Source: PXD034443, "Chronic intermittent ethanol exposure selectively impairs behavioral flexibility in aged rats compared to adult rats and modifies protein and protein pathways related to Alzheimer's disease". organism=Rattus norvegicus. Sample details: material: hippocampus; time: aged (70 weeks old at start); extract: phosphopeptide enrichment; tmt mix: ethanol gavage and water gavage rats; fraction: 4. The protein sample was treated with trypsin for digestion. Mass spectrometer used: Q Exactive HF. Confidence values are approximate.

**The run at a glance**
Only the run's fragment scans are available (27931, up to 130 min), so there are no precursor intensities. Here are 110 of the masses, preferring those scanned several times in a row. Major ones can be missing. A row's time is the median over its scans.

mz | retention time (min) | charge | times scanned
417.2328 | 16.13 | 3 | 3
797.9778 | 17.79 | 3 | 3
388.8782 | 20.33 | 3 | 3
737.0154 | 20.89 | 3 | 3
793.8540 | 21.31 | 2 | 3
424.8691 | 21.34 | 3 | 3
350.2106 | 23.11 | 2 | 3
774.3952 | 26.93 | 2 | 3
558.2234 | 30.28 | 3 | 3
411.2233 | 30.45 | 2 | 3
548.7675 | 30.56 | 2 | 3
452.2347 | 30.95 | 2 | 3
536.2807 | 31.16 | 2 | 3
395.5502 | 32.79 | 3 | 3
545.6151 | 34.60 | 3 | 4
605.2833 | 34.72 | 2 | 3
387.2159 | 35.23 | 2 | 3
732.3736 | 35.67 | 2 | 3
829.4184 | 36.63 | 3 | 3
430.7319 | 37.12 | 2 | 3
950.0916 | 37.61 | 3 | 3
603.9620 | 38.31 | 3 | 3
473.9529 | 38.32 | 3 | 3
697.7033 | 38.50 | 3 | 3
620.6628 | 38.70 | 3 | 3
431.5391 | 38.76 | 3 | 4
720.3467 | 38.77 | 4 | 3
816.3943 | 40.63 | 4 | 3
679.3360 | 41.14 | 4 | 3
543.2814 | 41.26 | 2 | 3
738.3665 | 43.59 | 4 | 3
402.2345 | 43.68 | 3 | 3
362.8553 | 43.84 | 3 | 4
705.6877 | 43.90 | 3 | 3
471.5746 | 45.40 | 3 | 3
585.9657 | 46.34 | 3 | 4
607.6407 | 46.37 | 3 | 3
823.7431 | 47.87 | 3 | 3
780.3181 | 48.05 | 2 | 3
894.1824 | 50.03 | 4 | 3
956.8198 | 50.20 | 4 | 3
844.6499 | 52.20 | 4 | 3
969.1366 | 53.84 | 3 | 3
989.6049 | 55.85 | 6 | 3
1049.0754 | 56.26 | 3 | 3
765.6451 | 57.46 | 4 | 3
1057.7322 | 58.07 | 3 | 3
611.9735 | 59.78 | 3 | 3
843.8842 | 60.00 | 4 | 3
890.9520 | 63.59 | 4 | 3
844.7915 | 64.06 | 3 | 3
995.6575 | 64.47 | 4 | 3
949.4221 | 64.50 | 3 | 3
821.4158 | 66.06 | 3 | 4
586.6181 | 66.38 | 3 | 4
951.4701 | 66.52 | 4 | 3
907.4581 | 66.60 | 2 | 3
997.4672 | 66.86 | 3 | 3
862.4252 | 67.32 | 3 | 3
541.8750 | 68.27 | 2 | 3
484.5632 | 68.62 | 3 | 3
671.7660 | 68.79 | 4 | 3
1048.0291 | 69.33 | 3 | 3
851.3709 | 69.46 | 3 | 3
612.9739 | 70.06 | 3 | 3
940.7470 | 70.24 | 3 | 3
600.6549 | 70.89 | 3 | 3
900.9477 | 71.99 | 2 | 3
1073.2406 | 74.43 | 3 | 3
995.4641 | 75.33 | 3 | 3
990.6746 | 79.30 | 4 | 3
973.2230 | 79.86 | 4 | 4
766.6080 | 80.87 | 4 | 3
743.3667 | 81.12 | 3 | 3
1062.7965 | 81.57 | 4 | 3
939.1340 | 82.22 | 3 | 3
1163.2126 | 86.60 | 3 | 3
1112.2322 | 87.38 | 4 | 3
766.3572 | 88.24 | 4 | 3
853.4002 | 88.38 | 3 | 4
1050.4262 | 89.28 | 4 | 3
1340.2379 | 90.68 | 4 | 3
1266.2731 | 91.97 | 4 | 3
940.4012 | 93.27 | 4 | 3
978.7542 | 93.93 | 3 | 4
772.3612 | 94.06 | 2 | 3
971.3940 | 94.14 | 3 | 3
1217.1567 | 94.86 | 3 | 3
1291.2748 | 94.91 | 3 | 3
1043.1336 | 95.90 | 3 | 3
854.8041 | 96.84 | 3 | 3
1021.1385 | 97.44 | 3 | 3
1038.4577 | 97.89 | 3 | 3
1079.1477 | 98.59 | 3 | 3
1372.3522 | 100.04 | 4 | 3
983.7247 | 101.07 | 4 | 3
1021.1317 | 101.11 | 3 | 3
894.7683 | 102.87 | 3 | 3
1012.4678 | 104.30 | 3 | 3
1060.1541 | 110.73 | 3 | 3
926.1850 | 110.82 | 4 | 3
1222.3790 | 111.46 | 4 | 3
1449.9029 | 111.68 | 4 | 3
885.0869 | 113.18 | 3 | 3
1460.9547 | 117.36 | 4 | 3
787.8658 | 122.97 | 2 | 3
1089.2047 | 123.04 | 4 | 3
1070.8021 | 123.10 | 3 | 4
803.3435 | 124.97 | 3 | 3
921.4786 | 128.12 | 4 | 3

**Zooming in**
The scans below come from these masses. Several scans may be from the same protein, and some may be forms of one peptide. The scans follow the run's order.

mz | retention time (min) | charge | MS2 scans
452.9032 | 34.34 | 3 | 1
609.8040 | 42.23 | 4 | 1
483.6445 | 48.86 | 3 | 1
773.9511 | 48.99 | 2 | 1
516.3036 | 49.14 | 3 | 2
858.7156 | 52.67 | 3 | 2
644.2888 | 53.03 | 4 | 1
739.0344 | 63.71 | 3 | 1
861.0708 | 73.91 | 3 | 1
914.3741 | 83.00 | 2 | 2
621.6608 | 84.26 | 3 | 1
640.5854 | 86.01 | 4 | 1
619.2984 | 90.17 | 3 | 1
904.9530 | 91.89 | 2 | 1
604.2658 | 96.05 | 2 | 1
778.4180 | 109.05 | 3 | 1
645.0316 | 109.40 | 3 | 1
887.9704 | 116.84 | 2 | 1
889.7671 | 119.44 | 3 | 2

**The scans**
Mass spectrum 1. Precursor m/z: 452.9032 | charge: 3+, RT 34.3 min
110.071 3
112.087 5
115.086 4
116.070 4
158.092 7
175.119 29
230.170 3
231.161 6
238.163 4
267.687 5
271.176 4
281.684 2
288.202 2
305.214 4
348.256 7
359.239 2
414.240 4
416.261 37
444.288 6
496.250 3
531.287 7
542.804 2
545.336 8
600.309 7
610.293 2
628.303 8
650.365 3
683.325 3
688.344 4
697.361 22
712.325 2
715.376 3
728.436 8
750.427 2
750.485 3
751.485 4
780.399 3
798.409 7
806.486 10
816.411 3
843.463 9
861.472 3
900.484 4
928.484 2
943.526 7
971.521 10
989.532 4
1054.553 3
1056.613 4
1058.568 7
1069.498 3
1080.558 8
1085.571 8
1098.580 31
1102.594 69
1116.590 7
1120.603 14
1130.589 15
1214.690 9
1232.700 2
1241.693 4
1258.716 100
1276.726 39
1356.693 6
Fragment annotation: 175.119 -> y1; 288.202 -> y2; 359.239 -> y3; 416.261 -> y4; 531.287 -> y5; 231.161 -> b1++; 281.684 -> b2++; 1069.498 -> b7; 158.092 -> y1-NH3; 271.176 -> y2-NH3; 600.309 -> y6-H3PO4; 697.361 -> y7-H3PO4; 798.409 -> y8-H3PO4; 545.336 -> b2-NH3; 728.436 -> b4-H3PO4; 843.463 -> b5-H3PO4; 900.484 -> b6-H3PO4; 971.521 -> b7-H3PO4; 542.804 -> b8-H3PO4++; 1356.693 -> parent; 112.087 -> immonium R-NH3; 305.214 -> intact tag
Likeliest peptide: [TMTpro]-RTPS[Phospho]DGALR, 0.98
Source protein: Mitogen-activated protein kinase kinase kinase 10 (Map3k10, D3ZG83)

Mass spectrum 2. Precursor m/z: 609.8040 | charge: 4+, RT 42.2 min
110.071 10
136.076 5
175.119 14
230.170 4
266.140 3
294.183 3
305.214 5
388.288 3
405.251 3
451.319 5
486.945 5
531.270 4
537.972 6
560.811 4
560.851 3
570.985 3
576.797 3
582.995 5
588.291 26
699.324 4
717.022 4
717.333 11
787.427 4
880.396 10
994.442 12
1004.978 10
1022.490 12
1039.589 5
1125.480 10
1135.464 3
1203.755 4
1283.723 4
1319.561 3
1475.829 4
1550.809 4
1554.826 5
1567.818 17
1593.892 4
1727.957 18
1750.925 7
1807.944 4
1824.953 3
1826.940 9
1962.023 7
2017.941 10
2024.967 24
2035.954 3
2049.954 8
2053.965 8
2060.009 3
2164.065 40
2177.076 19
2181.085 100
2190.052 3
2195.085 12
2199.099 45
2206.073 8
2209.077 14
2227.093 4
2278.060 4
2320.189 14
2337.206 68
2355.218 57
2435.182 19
Fragment annotation: 175.119 -> y1; 531.270 -> y5; 266.140 -> y5++; 588.291 -> y6; 717.333 -> y7; 880.396 -> y8; 994.442 -> y9; 1125.480 -> y10; 1319.561 -> y12; 2060.009 -> b13; 699.324 -> y7-H2O; 294.183 -> b3-H3PO4++; 1750.925 -> b10-H3PO4; 1807.944 -> b11-H3PO4; 1962.023 -> b13-H3PO4; 110.071 -> immonium H; 136.076 -> immonium Y; 305.214 -> intact tag
Likeliest peptide: [TMTpro]-RGS[Phospho]K[TMTpro]GHMNYEGPGMAR, 0.99
Source protein: Serine/threonine-protein kinase WNK1 (Wnk1, Q9JIH7)

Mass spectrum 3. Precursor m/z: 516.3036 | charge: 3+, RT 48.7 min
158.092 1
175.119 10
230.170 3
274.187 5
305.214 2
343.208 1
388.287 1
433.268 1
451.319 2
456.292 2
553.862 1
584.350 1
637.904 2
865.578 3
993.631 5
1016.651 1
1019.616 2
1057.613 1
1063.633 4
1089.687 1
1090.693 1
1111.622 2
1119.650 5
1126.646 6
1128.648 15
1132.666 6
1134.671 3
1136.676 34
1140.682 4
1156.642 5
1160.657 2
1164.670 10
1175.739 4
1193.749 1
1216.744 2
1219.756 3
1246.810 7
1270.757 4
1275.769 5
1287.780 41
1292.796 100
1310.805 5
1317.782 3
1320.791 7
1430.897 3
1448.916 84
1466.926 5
Fragment annotation: 175.119 -> y1; 274.187 -> y2; 433.268 -> b1; 865.578 -> b2; 993.631 -> b3; 553.862 -> b4++; 158.092 -> y1-NH3; 343.208 -> y3-H3PO4; 456.292 -> y4-H3PO4; 584.350 -> y5-H3PO4; 1016.651 -> y6-H3PO4; 1089.687 -> b4-NH3; 1175.739 -> b5-H3PO4; 637.904 -> b6-H3PO4++; 305.214 -> intact tag; 1090.693 -> b4-NH3 13C
Likeliest peptide: [TMTpro]-QK[TMTpro]QIS[Phospho]VR, 0.90
Source protein: Glycogen phosphorylase, brain form (Pygb, P53534)

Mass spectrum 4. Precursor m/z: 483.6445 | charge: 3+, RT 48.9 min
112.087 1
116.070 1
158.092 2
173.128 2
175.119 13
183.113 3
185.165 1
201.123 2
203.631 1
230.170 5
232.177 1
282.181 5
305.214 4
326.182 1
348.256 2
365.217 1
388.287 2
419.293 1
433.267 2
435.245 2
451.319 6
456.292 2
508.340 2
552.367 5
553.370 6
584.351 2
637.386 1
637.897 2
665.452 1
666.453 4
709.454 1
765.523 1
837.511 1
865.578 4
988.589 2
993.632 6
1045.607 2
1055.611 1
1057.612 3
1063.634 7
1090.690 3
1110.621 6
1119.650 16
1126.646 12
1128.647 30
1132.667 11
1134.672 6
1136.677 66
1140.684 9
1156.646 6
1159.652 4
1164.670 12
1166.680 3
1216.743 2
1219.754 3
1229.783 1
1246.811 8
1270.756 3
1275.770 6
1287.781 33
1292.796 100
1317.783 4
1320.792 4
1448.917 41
Fragment annotation: 175.119 -> y1; 456.292 -> y4; 584.351 -> y5; 865.578 -> b2; 993.632 -> b3; 158.092 -> y1-NH3; 326.182 -> y3-NH3; 1448.917 -> parent; 112.087 -> immonium R-NH3; 305.214 -> intact tag
Likeliest peptide: [TMTpro]-QK[TMTpro]QIS[Dehydrated]VR, 0.40
Source protein: Glycogen phosphorylase, brain form (Pygb, P53534), if the peptide is right

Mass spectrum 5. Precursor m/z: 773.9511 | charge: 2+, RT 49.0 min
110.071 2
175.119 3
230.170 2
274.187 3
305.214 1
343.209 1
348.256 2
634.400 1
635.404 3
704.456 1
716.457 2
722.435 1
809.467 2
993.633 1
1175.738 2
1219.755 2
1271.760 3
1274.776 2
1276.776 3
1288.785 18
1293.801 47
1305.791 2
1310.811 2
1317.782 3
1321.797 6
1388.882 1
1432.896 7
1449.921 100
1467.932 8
The same neutral mass as scan 3, in a different charge state and at about the same time. Recurring here: that scan's b3, y1 and y2.
Fragment annotation: 175.119 -> y1; 274.187 -> y2; 993.633 -> b3; 343.209 -> y3-H3PO4; 1175.738 -> b5-H3PO4; 305.214 -> intact tag
Likeliest peptide: [TMTpro]-QK[TMTpro]QIS[Phospho]VR, 0.90
Source protein: Glycogen phosphorylase, brain form (Pygb, P53534)

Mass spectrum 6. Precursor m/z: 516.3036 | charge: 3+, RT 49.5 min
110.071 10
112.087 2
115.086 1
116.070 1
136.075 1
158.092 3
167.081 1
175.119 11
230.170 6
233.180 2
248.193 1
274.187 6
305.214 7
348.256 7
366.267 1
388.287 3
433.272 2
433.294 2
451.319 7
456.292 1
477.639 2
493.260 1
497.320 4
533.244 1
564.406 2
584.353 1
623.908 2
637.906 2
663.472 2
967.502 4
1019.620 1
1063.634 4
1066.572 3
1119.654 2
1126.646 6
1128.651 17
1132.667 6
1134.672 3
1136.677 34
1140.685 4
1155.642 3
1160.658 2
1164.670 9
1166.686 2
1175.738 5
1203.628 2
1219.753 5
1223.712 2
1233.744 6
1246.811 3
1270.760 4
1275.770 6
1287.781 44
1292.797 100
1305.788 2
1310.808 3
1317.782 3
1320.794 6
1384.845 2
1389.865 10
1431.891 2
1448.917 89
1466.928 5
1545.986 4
The same precursor as scan 3. The peaks in common include scan 3's b1, y1 and y2.
Fragment annotation: 175.119 -> y1; 274.187 -> y2; 433.272 -> b1; 433.294 -> b2++; 497.320 -> b3++; 158.092 -> y1-NH3; 456.292 -> y4-H3PO4; 584.353 -> y5-H3PO4; 1175.738 -> b5-H3PO4; 637.906 -> b6-H3PO4++; 112.087 -> immonium R-NH3; 305.214 -> intact tag
Likeliest peptide: [TMTpro]-QK[TMTpro]QIS[Phospho]VR, 0.90
Source protein: Glycogen phosphorylase, brain form (Pygb, P53534)

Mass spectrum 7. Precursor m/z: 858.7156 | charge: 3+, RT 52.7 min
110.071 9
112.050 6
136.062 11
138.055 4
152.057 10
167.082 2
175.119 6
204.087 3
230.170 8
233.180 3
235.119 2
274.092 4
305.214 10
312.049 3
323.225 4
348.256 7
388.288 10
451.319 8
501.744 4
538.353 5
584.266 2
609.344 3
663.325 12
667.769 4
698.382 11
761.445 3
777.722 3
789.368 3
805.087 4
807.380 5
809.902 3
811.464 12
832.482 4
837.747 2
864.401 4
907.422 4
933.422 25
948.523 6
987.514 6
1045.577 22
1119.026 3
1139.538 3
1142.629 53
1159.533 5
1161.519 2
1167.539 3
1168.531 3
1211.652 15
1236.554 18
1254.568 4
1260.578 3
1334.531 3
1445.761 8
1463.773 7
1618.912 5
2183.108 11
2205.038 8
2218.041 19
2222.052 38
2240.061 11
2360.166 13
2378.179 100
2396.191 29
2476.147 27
Fragment annotation: 451.319 -> y1; 538.353 -> y2; 698.382 -> y3; 811.464 -> y4; 948.523 -> y5; 1045.577 -> y6; 1142.629 -> y7; 663.325 -> b4; 807.380 -> b6; 864.401 -> b7; 1211.652 -> y8-H3PO4; 1445.761 -> y10-H3PO4; 907.422 -> y14-H3PO4++; 789.368 -> b6-H2O; 933.422 -> b8-H3PO4; 1167.539 -> b10-H3PO4; 584.266 -> b10-H3PO4++; 1334.531 -> b11-H3PO4; 667.769 -> b11-H3PO4++; 110.071 -> immonium H; 305.214 -> intact tag
Likeliest peptide: [TMTpro]-GGEDGSGS[Phospho]PHS[Phospho]PPHLC[Carbamidomethyl]SK[TMTpro], 0.99
Source protein: Serine/threonine-protein kinase WNK1 (Wnk1, Q9JIH7)

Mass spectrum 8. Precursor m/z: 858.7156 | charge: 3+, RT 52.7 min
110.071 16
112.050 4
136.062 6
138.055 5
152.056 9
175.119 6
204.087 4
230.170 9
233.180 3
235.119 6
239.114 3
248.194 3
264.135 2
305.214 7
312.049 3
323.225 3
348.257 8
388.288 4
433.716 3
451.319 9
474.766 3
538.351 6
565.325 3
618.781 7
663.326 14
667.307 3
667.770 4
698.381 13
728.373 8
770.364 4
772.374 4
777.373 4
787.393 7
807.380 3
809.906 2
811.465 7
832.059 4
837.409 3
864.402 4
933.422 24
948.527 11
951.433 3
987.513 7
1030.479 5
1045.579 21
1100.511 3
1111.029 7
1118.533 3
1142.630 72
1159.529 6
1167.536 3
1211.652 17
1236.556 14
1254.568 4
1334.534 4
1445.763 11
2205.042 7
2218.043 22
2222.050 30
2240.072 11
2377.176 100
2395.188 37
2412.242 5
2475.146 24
The same precursor as scan 7 and at about the same time. Recurring here: scan 7's b7, y1, y2, y3, y4, y5, y6 and y7.
Fragment annotation: 451.319 -> y1; 538.351 -> y2; 698.381 -> y3; 811.465 -> y4; 948.527 -> y5; 474.766 -> y5++; 1045.579 -> y6; 1142.630 -> y7; 772.374 -> y10++; 663.326 -> b4; 807.380 -> b6; 864.402 -> b7; 1211.652 -> y8-H3PO4; 1445.763 -> y10-H3PO4; 933.422 -> b8-H3PO4; 1030.479 -> b9-H3PO4; 1167.536 -> b10-H3PO4; 1334.534 -> b11-H3PO4; 667.770 -> b11-H3PO4++; 110.071 -> immonium H; 305.214 -> intact tag
Likeliest peptide: [TMTpro]-GGEDGSGS[Phospho]PHS[Phospho]PPHLC[Carbamidomethyl]SK[TMTpro], 0.99
Source protein: Serine/threonine-protein kinase WNK1 (Wnk1, Q9JIH7)

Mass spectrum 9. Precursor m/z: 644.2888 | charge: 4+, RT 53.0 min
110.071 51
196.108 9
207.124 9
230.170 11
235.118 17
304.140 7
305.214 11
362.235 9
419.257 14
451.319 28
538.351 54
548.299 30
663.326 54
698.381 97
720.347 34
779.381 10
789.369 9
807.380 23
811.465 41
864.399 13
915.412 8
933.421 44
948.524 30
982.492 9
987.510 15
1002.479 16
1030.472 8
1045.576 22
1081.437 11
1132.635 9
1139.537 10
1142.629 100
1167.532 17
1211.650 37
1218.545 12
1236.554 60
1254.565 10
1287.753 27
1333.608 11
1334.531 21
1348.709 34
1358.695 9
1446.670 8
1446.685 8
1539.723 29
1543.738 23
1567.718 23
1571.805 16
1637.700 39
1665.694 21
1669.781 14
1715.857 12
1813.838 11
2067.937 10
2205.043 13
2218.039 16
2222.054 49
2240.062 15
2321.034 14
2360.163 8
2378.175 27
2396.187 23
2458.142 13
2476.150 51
The same neutral mass as scan 7, at another charge and at about the same time. The peaks in common include that scan's b7, y1, y2, y3, y4, y5, y6 and y7.
Fragment annotation: 451.319 -> y1; 538.351 -> y2; 698.381 -> y3; 811.465 -> y4; 948.524 -> y5; 1045.576 -> y6; 1142.629 -> y7; 1446.685 -> y9; 1543.738 -> y10; 362.235 -> b1; 419.257 -> b2; 548.299 -> b3; 663.326 -> b4; 720.347 -> b5; 807.380 -> b6; 864.399 -> b7; 1211.650 -> y8-H3PO4; 1348.709 -> y9-H3PO4; 1669.781 -> y12-H3PO4; 1813.838 -> y14-H3PO4; 789.369 -> b6-H2O; 933.421 -> b8-H3PO4; 1030.472 -> b9-H3PO4; 1167.532 -> b10-H3PO4; 1334.531 -> b11-H3PO4; 1665.694 -> b14-H3PO4; 779.381 -> a6; 207.124 -> PH-CO internal; 235.118 -> PH internal; 110.071 -> immonium H; 305.214 -> intact tag
Likeliest peptide: [TMTpro]-GGEDGSGS[Phospho]PHS[Phospho]PPHLC[Carbamidomethyl]SK[TMTpro], 0.99
Source protein: Serine/threonine-protein kinase WNK1 (Wnk1, Q9JIH7)

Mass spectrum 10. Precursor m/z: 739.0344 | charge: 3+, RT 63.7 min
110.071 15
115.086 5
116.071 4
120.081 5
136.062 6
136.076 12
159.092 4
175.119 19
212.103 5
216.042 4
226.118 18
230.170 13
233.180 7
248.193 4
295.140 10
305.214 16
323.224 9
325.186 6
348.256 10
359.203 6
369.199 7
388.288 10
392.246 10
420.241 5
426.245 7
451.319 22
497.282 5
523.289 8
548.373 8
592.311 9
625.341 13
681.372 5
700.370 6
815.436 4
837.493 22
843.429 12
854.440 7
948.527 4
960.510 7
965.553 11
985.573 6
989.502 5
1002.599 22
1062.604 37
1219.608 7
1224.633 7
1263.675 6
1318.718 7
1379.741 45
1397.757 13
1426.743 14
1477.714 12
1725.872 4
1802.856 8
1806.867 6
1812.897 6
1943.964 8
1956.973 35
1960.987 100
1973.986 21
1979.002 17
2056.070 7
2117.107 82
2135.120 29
Fragment annotation: 175.119 -> y1; 359.203 -> y3; 1002.599 -> y6; 1263.675 -> y8; 1426.743 -> y9; 392.246 -> b1; 523.289 -> b2; 985.573 -> y6-NH3; 1725.872 -> y12-H3PO4; 592.311 -> b3-H3PO4; 854.440 -> b5-H3PO4; 136.076 -> immonium Y; 305.214 -> intact tag
Likeliest peptide: [TMTpro]-SMS[Phospho]VYC[Carbamidomethyl]TPNK[TMTpro]PSR, 0.90
Source protein: Sarcoplasmic/endoplasmic reticulum calcium ATPase 2 (Atp2a2, P11507)

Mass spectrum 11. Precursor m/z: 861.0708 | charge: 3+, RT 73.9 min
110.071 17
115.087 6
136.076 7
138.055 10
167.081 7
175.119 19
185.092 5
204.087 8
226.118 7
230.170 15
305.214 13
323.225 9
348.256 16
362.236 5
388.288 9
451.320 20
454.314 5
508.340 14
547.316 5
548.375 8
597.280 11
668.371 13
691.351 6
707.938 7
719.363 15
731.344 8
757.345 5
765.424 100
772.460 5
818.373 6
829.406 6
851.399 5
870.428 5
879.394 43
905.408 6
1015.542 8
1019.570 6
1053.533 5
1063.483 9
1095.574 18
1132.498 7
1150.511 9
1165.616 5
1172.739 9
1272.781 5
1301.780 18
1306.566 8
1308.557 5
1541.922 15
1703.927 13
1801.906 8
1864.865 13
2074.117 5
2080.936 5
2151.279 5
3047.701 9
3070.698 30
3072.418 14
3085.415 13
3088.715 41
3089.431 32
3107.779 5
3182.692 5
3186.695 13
Fragment annotation: 451.320 -> y1; 508.340 -> y2; 668.371 -> y3; 765.424 -> y4; 362.236 -> b1; 547.316 -> b3; 719.363 -> b5; 879.394 -> b6; 1063.483 -> b8; 1150.511 -> b9; 1132.498 -> b9-H2O; 1306.566 -> b11-H3PO4; 851.399 -> a6; 305.214 -> intact tag
Likeliest peptide: [TMTpro]-GGQGDC[Carbamidomethyl]PSSSS[Phospho]LEAVPC[Carbamidomethyl]GK[TMTpro], 0.60; [TMTpro]-GGQGDC[Carbamidomethyl]PSSS[Phospho]SLEAVPC[Carbamidomethyl]GK[TMTpro], 0.35
Source protein: IQ motif containing E (Iqce, A0ABK0M2F5)

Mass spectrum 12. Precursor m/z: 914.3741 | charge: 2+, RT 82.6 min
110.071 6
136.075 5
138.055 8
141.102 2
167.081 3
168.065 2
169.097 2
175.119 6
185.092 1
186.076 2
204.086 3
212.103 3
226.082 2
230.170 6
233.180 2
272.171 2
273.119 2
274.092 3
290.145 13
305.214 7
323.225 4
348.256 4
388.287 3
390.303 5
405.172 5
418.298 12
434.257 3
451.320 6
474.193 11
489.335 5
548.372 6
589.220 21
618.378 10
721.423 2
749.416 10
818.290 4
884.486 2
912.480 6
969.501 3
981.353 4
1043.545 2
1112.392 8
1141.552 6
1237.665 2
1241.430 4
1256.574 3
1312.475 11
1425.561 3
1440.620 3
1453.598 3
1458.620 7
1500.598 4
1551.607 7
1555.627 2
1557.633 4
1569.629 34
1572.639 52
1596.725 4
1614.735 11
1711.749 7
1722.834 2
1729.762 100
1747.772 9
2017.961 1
Fragment annotation: 290.145 -> y2; 405.172 -> y3; 418.298 -> b1; 489.335 -> b2; 618.378 -> b3; 749.416 -> b4; 912.480 -> b5; 969.501 -> b6; 1141.552 -> b8; 1256.574 -> b9; 273.119 -> y2-NH3; 474.193 -> y4-H3PO4; 589.220 -> y5-H3PO4; 818.290 -> y8-H3PO4; 981.353 -> y9-H3PO4; 1112.392 -> y10-H3PO4; 1241.430 -> y11-H3PO4; 1312.475 -> y12-H3PO4; 1440.620 -> b11-H3PO4; 1596.725 -> b12-H3PO4; 390.303 -> a1; 721.423 -> a4; 884.486 -> a5; 136.075 -> immonium Y; 305.214 -> intact tag
Likeliest peptide: [TMTpro]-LAEMYGGDDS[Phospho]DRD, 0.99
Source protein: Cadherin 9 (Cdh9, A0ABK0LDS0)

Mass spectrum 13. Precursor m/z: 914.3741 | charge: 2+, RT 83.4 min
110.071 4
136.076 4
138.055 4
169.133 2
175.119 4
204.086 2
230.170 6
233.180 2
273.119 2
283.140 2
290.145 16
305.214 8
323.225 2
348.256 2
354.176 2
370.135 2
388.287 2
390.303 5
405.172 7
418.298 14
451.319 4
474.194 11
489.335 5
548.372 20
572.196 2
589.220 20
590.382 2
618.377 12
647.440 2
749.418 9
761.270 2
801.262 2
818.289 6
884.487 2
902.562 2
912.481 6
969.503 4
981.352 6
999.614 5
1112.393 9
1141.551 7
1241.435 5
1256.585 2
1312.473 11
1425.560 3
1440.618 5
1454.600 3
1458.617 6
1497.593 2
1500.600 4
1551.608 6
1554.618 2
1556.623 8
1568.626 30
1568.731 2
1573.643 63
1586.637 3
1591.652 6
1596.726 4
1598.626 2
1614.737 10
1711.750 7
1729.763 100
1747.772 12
The same precursor as scan 12. Recurring here: that scan's b3, b4, b5, b6, b8, b9, y2 and y3.
Fragment annotation: 290.145 -> y2; 405.172 -> y3; 418.298 -> b1; 489.335 -> b2; 618.377 -> b3; 749.418 -> b4; 912.481 -> b5; 969.503 -> b6; 1141.551 -> b8; 1256.585 -> b9; 273.119 -> y2-NH3; 474.194 -> y4-H3PO4; 589.220 -> y5-H3PO4; 761.270 -> y7-H3PO4; 818.289 -> y8-H3PO4; 981.352 -> y9-H3PO4; 1112.393 -> y10-H3PO4; 1241.435 -> y11-H3PO4; 1312.473 -> y12-H3PO4; 1440.618 -> b11-H3PO4; 1596.726 -> b12-H3PO4; 390.303 -> a1; 590.382 -> a3; 884.487 -> a5; 136.076 -> immonium Y; 305.214 -> intact tag
Likeliest peptide: [TMTpro]-LAEMYGGDDS[Phospho]DRD, 0.99
Source protein: Cadherin 9 (Cdh9, A0ABK0LDS0)

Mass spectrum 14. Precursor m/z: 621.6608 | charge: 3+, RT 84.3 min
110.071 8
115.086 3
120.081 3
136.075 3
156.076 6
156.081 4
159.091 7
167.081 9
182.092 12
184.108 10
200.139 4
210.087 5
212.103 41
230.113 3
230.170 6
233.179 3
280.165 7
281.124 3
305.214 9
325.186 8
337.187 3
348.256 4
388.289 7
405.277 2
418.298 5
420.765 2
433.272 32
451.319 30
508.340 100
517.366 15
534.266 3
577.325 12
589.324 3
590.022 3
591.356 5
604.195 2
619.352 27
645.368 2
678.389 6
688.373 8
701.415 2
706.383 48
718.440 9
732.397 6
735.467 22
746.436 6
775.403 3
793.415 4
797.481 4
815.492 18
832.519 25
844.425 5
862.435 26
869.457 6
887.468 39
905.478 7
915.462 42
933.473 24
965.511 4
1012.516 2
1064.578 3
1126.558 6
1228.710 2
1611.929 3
Fragment annotation: 451.319 -> y1; 508.340 -> y2; 735.467 -> y4; 832.519 -> y5; 433.272 -> b1; 619.352 -> b2; 706.383 -> b3; 793.415 -> b4; 718.440 -> y4-NH3; 815.492 -> y5-NH3; 688.373 -> b3-H2O; 775.403 -> b4-H2O; 862.435 -> b5-H3PO4; 933.473 -> b6-H3PO4; 405.277 -> a1; 591.356 -> a2; 678.389 -> a3; 184.108 -> PN-CO internal; 212.103 -> PN internal; 325.186 -> PNL internal; 159.091 -> immonium W; 305.214 -> intact tag
Likeliest peptide: [TMTpro]-QWSSS[Phospho]APNLGK[TMTpro], 0.98
Source protein: Mitogen-activated protein kinase kinase kinase 10 (Map3k10, D3ZG83)

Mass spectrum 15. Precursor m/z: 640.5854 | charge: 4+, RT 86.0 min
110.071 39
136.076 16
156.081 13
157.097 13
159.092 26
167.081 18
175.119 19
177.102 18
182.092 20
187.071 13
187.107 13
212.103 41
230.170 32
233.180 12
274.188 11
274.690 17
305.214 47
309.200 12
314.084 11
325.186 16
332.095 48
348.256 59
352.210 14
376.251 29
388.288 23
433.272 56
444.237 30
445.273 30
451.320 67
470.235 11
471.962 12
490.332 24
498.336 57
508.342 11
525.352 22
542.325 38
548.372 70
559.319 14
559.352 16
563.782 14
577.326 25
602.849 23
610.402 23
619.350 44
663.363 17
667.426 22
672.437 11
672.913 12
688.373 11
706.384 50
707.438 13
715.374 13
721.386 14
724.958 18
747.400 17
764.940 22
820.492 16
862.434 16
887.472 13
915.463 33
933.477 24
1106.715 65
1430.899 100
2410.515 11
Fragment annotation: 451.320 -> y1; 548.372 -> y2; 274.690 -> y2++; 715.374 -> y3; 602.849 -> y5++; 764.940 -> y8++; 433.272 -> b1; 619.350 -> b2; 706.384 -> b3; 309.200 -> y3-H3PO4++; 525.352 -> y4-H3PO4++; 1106.715 -> y5-H3PO4; 610.402 -> y6-H3PO4++; 667.426 -> y7-H3PO4++; 1430.899 -> y8-H3PO4; 688.373 -> b3-H2O; 862.434 -> b5-H3PO4; 933.477 -> b6-H3PO4; 212.103 -> PN internal; 325.186 -> PNL internal; 490.332 -> GK[TMTpro] internal; 159.092 -> immonium W; 305.214 -> intact tag
Likeliest peptide: [TMTpro]-QWSSS[Phospho]APNLGK[TMTpro]S[Phospho]PK[TMTpro], 0.50; [TMTpro]-QWSS[Phospho]SAPNLGK[TMTpro]S[Phospho]PK[TMTpro], 0.50
Source protein: Mitogen-activated protein kinase kinase kinase 10 (Map3k10, D3ZG83)

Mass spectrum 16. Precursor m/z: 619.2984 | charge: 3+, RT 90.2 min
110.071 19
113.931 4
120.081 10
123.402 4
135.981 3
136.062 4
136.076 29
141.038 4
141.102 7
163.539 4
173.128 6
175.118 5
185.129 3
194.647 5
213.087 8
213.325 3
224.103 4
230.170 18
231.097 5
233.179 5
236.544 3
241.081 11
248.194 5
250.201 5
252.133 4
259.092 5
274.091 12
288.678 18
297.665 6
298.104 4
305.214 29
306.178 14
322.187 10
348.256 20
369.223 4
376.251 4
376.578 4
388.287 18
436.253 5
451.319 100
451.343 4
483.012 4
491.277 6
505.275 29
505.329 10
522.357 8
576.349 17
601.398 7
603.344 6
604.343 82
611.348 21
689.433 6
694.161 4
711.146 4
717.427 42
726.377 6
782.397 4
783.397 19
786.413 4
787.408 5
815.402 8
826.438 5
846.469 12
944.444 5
Fragment annotation: 451.319 -> y1; 611.348 -> y2; 306.178 -> y2++; 726.377 -> y3; 783.397 -> y4; 436.253 -> b1; 815.402 -> b4; 944.444 -> b5; 297.665 -> y2-NH3++; 505.275 -> b2-H3PO4; 604.343 -> b3-H3PO4; 717.427 -> b4-H3PO4; 846.469 -> b5-H3PO4; 787.408 -> a4; 231.097 -> EE-CO internal; 241.081 -> EE-H2O internal; 259.092 -> EE internal; 305.214 -> intact tag
Likeliest peptide: [TMTpro]-MS[Phospho]VIEEGDC[Carbamidomethyl]K[TMTpro], 0.99
Source protein: Glycogen phosphorylase, brain form (Pygb, P53534)

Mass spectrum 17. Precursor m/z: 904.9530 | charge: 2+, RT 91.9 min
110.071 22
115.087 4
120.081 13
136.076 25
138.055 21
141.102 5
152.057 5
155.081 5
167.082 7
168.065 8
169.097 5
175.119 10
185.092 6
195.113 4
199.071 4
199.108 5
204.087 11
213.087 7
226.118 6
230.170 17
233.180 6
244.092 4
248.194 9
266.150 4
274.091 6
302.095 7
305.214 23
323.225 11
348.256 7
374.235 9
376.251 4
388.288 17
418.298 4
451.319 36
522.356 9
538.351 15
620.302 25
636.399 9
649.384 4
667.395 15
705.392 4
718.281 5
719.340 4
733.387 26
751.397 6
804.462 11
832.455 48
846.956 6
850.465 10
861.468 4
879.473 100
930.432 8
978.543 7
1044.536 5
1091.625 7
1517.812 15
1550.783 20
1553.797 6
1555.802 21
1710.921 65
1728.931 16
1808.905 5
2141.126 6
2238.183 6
Fragment annotation: 451.319 -> y1; 538.351 -> y2; 667.395 -> y3; 879.473 -> y5; 978.543 -> y6; 1091.625 -> y7; 718.281 -> b3; 930.432 -> b5; 649.384 -> y3-H2O; 861.468 -> y5-H2O; 620.302 -> b3-H3PO4; 733.387 -> b4-H3PO4; 832.455 -> b5-H3PO4; 1044.536 -> b7-H3PO4; 1808.905 -> parent; 305.214 -> intact tag
Likeliest peptide: [TMTpro]-S[Phospho]MDLVPDESK[TMTpro], 0.99
Source protein: Par-3 family cell polarity regulator beta (Pard3b, A0ABK0M2X6)

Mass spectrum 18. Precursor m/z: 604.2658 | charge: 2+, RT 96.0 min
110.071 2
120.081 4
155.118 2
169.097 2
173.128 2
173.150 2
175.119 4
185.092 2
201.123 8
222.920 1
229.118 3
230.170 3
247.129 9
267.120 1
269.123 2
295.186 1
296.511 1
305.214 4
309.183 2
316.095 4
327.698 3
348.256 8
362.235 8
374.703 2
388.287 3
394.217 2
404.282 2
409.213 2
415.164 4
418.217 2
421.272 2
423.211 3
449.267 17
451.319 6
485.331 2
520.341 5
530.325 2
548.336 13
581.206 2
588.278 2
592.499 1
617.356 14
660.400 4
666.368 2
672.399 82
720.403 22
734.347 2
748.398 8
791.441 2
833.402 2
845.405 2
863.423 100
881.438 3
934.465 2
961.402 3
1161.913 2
Fragment annotation: 247.129 -> y2; 362.235 -> b1; 449.267 -> b2; 548.336 -> b3; 961.402 -> b6; 229.118 -> y2-H2O; 530.325 -> b3-H2O; 617.356 -> b4-H3PO4; 748.398 -> b5-H3PO4; 863.423 -> b6-H3PO4; 421.272 -> a2; 520.341 -> a3; 305.214 -> intact tag
Likeliest peptide: [TMTpro]-GSVS[Phospho]MDLD, 0.99
Source protein: Heat shock protein 105 kDa (Hsph1, Q66HA8)

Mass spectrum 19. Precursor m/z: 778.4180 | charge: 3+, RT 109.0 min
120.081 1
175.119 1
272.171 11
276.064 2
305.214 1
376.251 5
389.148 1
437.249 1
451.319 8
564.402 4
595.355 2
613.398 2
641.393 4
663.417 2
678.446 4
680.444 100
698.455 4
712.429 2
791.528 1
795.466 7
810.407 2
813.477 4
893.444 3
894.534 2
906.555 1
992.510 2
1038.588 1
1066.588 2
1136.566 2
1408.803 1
Fragment annotation: 451.319 -> y1; 564.402 -> y2; 678.446 -> y3; 791.528 -> y4; 906.555 -> y5; 1066.588 -> y6; 376.251 -> b1; 810.407 -> b5; 641.393 -> b4-H3PO4; 712.429 -> b5-H3PO4; 813.477 -> b6-H3PO4; 893.444 -> b6-H2O; 992.510 -> b7-H2O; 1136.566 -> b9-H2O; 389.148 -> IC[Carbamidomethyl]D internal; 305.214 -> intact tag
Likeliest peptide: [TMTpro]-APS[Phospho]VATVGSIC[Carbamidomethyl]DLNLK[TMTpro], 0.99
Source protein: Filamin B (Flnb, A0A0G2JXT8)

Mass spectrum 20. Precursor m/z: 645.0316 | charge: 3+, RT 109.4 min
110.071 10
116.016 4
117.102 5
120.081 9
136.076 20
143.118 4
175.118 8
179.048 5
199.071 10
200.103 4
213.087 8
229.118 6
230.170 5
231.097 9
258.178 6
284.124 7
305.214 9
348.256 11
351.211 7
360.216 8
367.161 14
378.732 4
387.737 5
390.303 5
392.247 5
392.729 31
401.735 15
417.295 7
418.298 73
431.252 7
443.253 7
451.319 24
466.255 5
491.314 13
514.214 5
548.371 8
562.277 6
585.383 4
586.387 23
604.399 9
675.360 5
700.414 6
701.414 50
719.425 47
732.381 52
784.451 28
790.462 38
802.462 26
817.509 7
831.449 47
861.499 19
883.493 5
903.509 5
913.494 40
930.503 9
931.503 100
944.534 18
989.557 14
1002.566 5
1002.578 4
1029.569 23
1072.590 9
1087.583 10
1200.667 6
Fragment annotation: 175.118 -> y1; 562.277 -> y4; 675.360 -> y5; 732.381 -> y6; 831.449 -> y7; 944.534 -> y8; 1072.590 -> y9; 392.247 -> b1; 491.314 -> b2; 604.399 -> b3; 719.425 -> b4; 790.462 -> b5; 861.499 -> b6; 989.557 -> b7; 586.387 -> b3-H2O; 701.414 -> b4-H2O; 305.214 -> intact tag
Likeliest peptide: [TMTpro]-SVLDAAQIVGLNC[Carbamidomethyl]LR, 0.99
Source protein: Heat shock protein 105 kDa (Hsph1, Q66HA8)

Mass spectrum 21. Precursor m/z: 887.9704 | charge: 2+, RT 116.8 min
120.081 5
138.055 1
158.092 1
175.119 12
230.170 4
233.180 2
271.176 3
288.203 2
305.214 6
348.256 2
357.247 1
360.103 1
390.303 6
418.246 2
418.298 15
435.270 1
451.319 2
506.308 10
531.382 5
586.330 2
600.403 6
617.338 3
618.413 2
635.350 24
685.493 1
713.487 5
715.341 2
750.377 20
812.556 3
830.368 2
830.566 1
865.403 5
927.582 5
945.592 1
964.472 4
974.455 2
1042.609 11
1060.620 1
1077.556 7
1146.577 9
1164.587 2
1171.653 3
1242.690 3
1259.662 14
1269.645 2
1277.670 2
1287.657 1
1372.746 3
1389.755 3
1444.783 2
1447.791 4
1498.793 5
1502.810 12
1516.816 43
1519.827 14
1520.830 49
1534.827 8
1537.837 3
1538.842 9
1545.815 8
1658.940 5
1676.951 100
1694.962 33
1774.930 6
Fragment annotation: 175.119 -> y1; 288.203 -> y2; 435.270 -> y3; 506.308 -> y4; 635.350 -> y5; 750.377 -> y6; 865.403 -> y7; 964.472 -> y8; 1077.556 -> y9; 418.298 -> b1; 531.382 -> b2; 158.092 -> y1-NH3; 271.176 -> y2-NH3; 418.246 -> y3-NH3; 617.338 -> y5-H2O; 1146.577 -> y10-H3PO4; 1259.662 -> y11-H3PO4; 600.403 -> b3-H3PO4; 713.487 -> b4-H3PO4; 812.556 -> b5-H3PO4; 927.582 -> b6-H3PO4; 1042.609 -> b7-H3PO4; 1171.653 -> b8-H3PO4; 1242.690 -> b9-H3PO4; 1389.755 -> b10-H3PO4; 390.303 -> a1; 1774.930 -> parent; 360.103 -> DDE internal; 120.081 -> immonium F; 305.214 -> intact tag
Likeliest peptide: [TMTpro]-LLS[Phospho]LVDDEAFIR, 0.99
Source protein: Glycogen phosphorylase, brain form (Pygb, P53534)

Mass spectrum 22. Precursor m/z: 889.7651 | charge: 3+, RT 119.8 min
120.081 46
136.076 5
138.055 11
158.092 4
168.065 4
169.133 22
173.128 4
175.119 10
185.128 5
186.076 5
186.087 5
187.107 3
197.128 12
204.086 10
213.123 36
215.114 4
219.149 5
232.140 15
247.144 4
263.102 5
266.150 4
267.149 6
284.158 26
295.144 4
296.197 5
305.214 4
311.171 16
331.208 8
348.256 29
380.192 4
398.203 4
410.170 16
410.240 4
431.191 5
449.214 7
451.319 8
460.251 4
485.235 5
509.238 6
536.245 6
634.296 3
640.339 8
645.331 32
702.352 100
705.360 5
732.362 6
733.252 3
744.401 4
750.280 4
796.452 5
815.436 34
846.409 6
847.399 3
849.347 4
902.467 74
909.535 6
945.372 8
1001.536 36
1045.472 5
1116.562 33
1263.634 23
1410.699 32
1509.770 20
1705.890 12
Fragment annotation: 175.119 -> y1; 232.140 -> y2; 331.208 -> y3; 460.251 -> y4; 645.331 -> y6; 702.352 -> y7; 815.436 -> y8; 902.467 -> y9; 1001.536 -> y10; 1116.562 -> y11; 1263.634 -> y12; 1410.699 -> y13; 1509.770 -> y14; 1705.890 -> y16; 213.123 -> b2; 284.158 -> b3; 398.203 -> b4; 485.235 -> b5; 158.092 -> y1-NH3; 215.114 -> y2-NH3; 266.150 -> b3-H2O; 380.192 -> b4-H2O; 945.372 -> b9-NH3; 185.128 -> a2; 169.133 -> PV-CO internal; 186.087 -> AN internal; 187.107 -> VS internal; 197.128 -> PV internal; 219.149 -> VF-CO internal; 247.144 -> VF internal; 263.102 -> FD internal; 267.149 -> FF-CO internal; 295.144 -> FF internal; 296.197 -> PVV internal; 311.171 -> PVN internal; 410.170 -> FFD internal; 410.240 -> VNPV internal; 509.238 -> VFFD internal; 705.360 -> PVVFFD internal; 120.081 -> immonium F
Likeliest peptide: [Acetyl]-AVANSS[Phospho]PVNPVVFFDVSIGGQEVGR, 0.98
Source protein: Peptidyl-prolyl cis-trans isomerase (Ppih, A0A8I5Y5S4)

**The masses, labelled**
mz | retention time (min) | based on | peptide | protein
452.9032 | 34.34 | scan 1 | [TMTpro]-RTPS[Phospho]DGALR | Map3k10
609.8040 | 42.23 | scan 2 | [TMTpro]-RGS[Phospho]K[TMTpro]GHMNYEGPGMAR | Wnk1
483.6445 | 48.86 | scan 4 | [TMTpro]-QK[TMTpro]QIS[Dehydrated]VR (only a guess) | Pygb, if the peptide is right
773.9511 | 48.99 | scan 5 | [TMTpro]-QK[TMTpro]QIS[Phospho]VR | Pygb
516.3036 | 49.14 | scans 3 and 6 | [TMTpro]-QK[TMTpro]QIS[Phospho]VR | Pygb
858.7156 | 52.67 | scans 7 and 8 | [TMTpro]-GGEDGSGS[Phospho]PHS[Phospho]PPHLC[Carbamidomethyl]SK[TMTpro] | Wnk1
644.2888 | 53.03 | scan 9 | [TMTpro]-GGEDGSGS[Phospho]PHS[Phospho]PPHLC[Carbamidomethyl]SK[TMTpro] | Wnk1
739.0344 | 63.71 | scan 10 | [TMTpro]-SMS[Phospho]VYC[Carbamidomethyl]TPNK[TMTpro]PSR | Atp2a2
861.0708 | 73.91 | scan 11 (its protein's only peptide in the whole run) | [TMTpro]-GGQGDC[Carbamidomethyl]PSSSS[Phospho]LEAVPC[Carbamidomethyl]GK[TMTpro] (site uncertain) | Iqce (rests on one peptide)
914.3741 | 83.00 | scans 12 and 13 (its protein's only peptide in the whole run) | [TMTpro]-LAEMYGGDDS[Phospho]DRD | Cdh9 (rests on one peptide)
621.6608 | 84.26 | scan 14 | [TMTpro]-QWSSS[Phospho]APNLGK[TMTpro] | Map3k10
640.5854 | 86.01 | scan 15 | [TMTpro]-QWSSS[Phospho]APNLGK[TMTpro]S[Phospho]PK[TMTpro] (site uncertain) | Map3k10
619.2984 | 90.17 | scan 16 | [TMTpro]-MS[Phospho]VIEEGDC[Carbamidomethyl]K[TMTpro] | Pygb
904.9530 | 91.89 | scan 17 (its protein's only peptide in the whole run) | [TMTpro]-S[Phospho]MDLVPDESK[TMTpro] | Pard3b (rests on one peptide)
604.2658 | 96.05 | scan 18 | [TMTpro]-GSVS[Phospho]MDLD | Hsph1
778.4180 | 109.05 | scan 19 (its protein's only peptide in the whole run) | [TMTpro]-APS[Phospho]VATVGSIC[Carbamidomethyl]DLNLK[TMTpro] | Flnb (rests on one peptide)
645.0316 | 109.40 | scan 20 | [TMTpro]-SVLDAAQIVGLNC[Carbamidomethyl]LR | Hsph1
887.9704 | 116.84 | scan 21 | [TMTpro]-LLS[Phospho]LVDDEAFIR | Pygb
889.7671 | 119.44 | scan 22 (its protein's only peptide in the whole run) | [Acetyl]-AVANSS[Phospho]PVNPVVFFDVSIGGQEVGR | Ppih (rests on one peptide)

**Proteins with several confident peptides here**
- Scans 1, 14 and 15: 3 peptides of Mitogen-activated protein kinase kinase kinase 10 (Map3k10, D3ZG83). These scans cover residues 579-592 and 815-823 of its 940 residues.
- Scans 2, 7, 8 and 9: 2 peptides of Serine/threonine-protein kinase WNK1 (Wnk1, Q9JIH7). These scans cover residues 1766-1783 and 2012-2027 of its 2126 residues.
- Scans 3, 5, 6, 16 and 21: 3 peptides of Glycogen phosphorylase, brain form (Pygb, P53534). These scans cover residues 11-17, 429-438 and 522-533 of its 838 residues. Scan 4 may belong here too.
- Scans 18 and 20: 2 peptides of Heat shock protein 105 kDa (Hsph1, Q66HA8). These scans cover residues 155-169 and 851-858 of its 858 residues.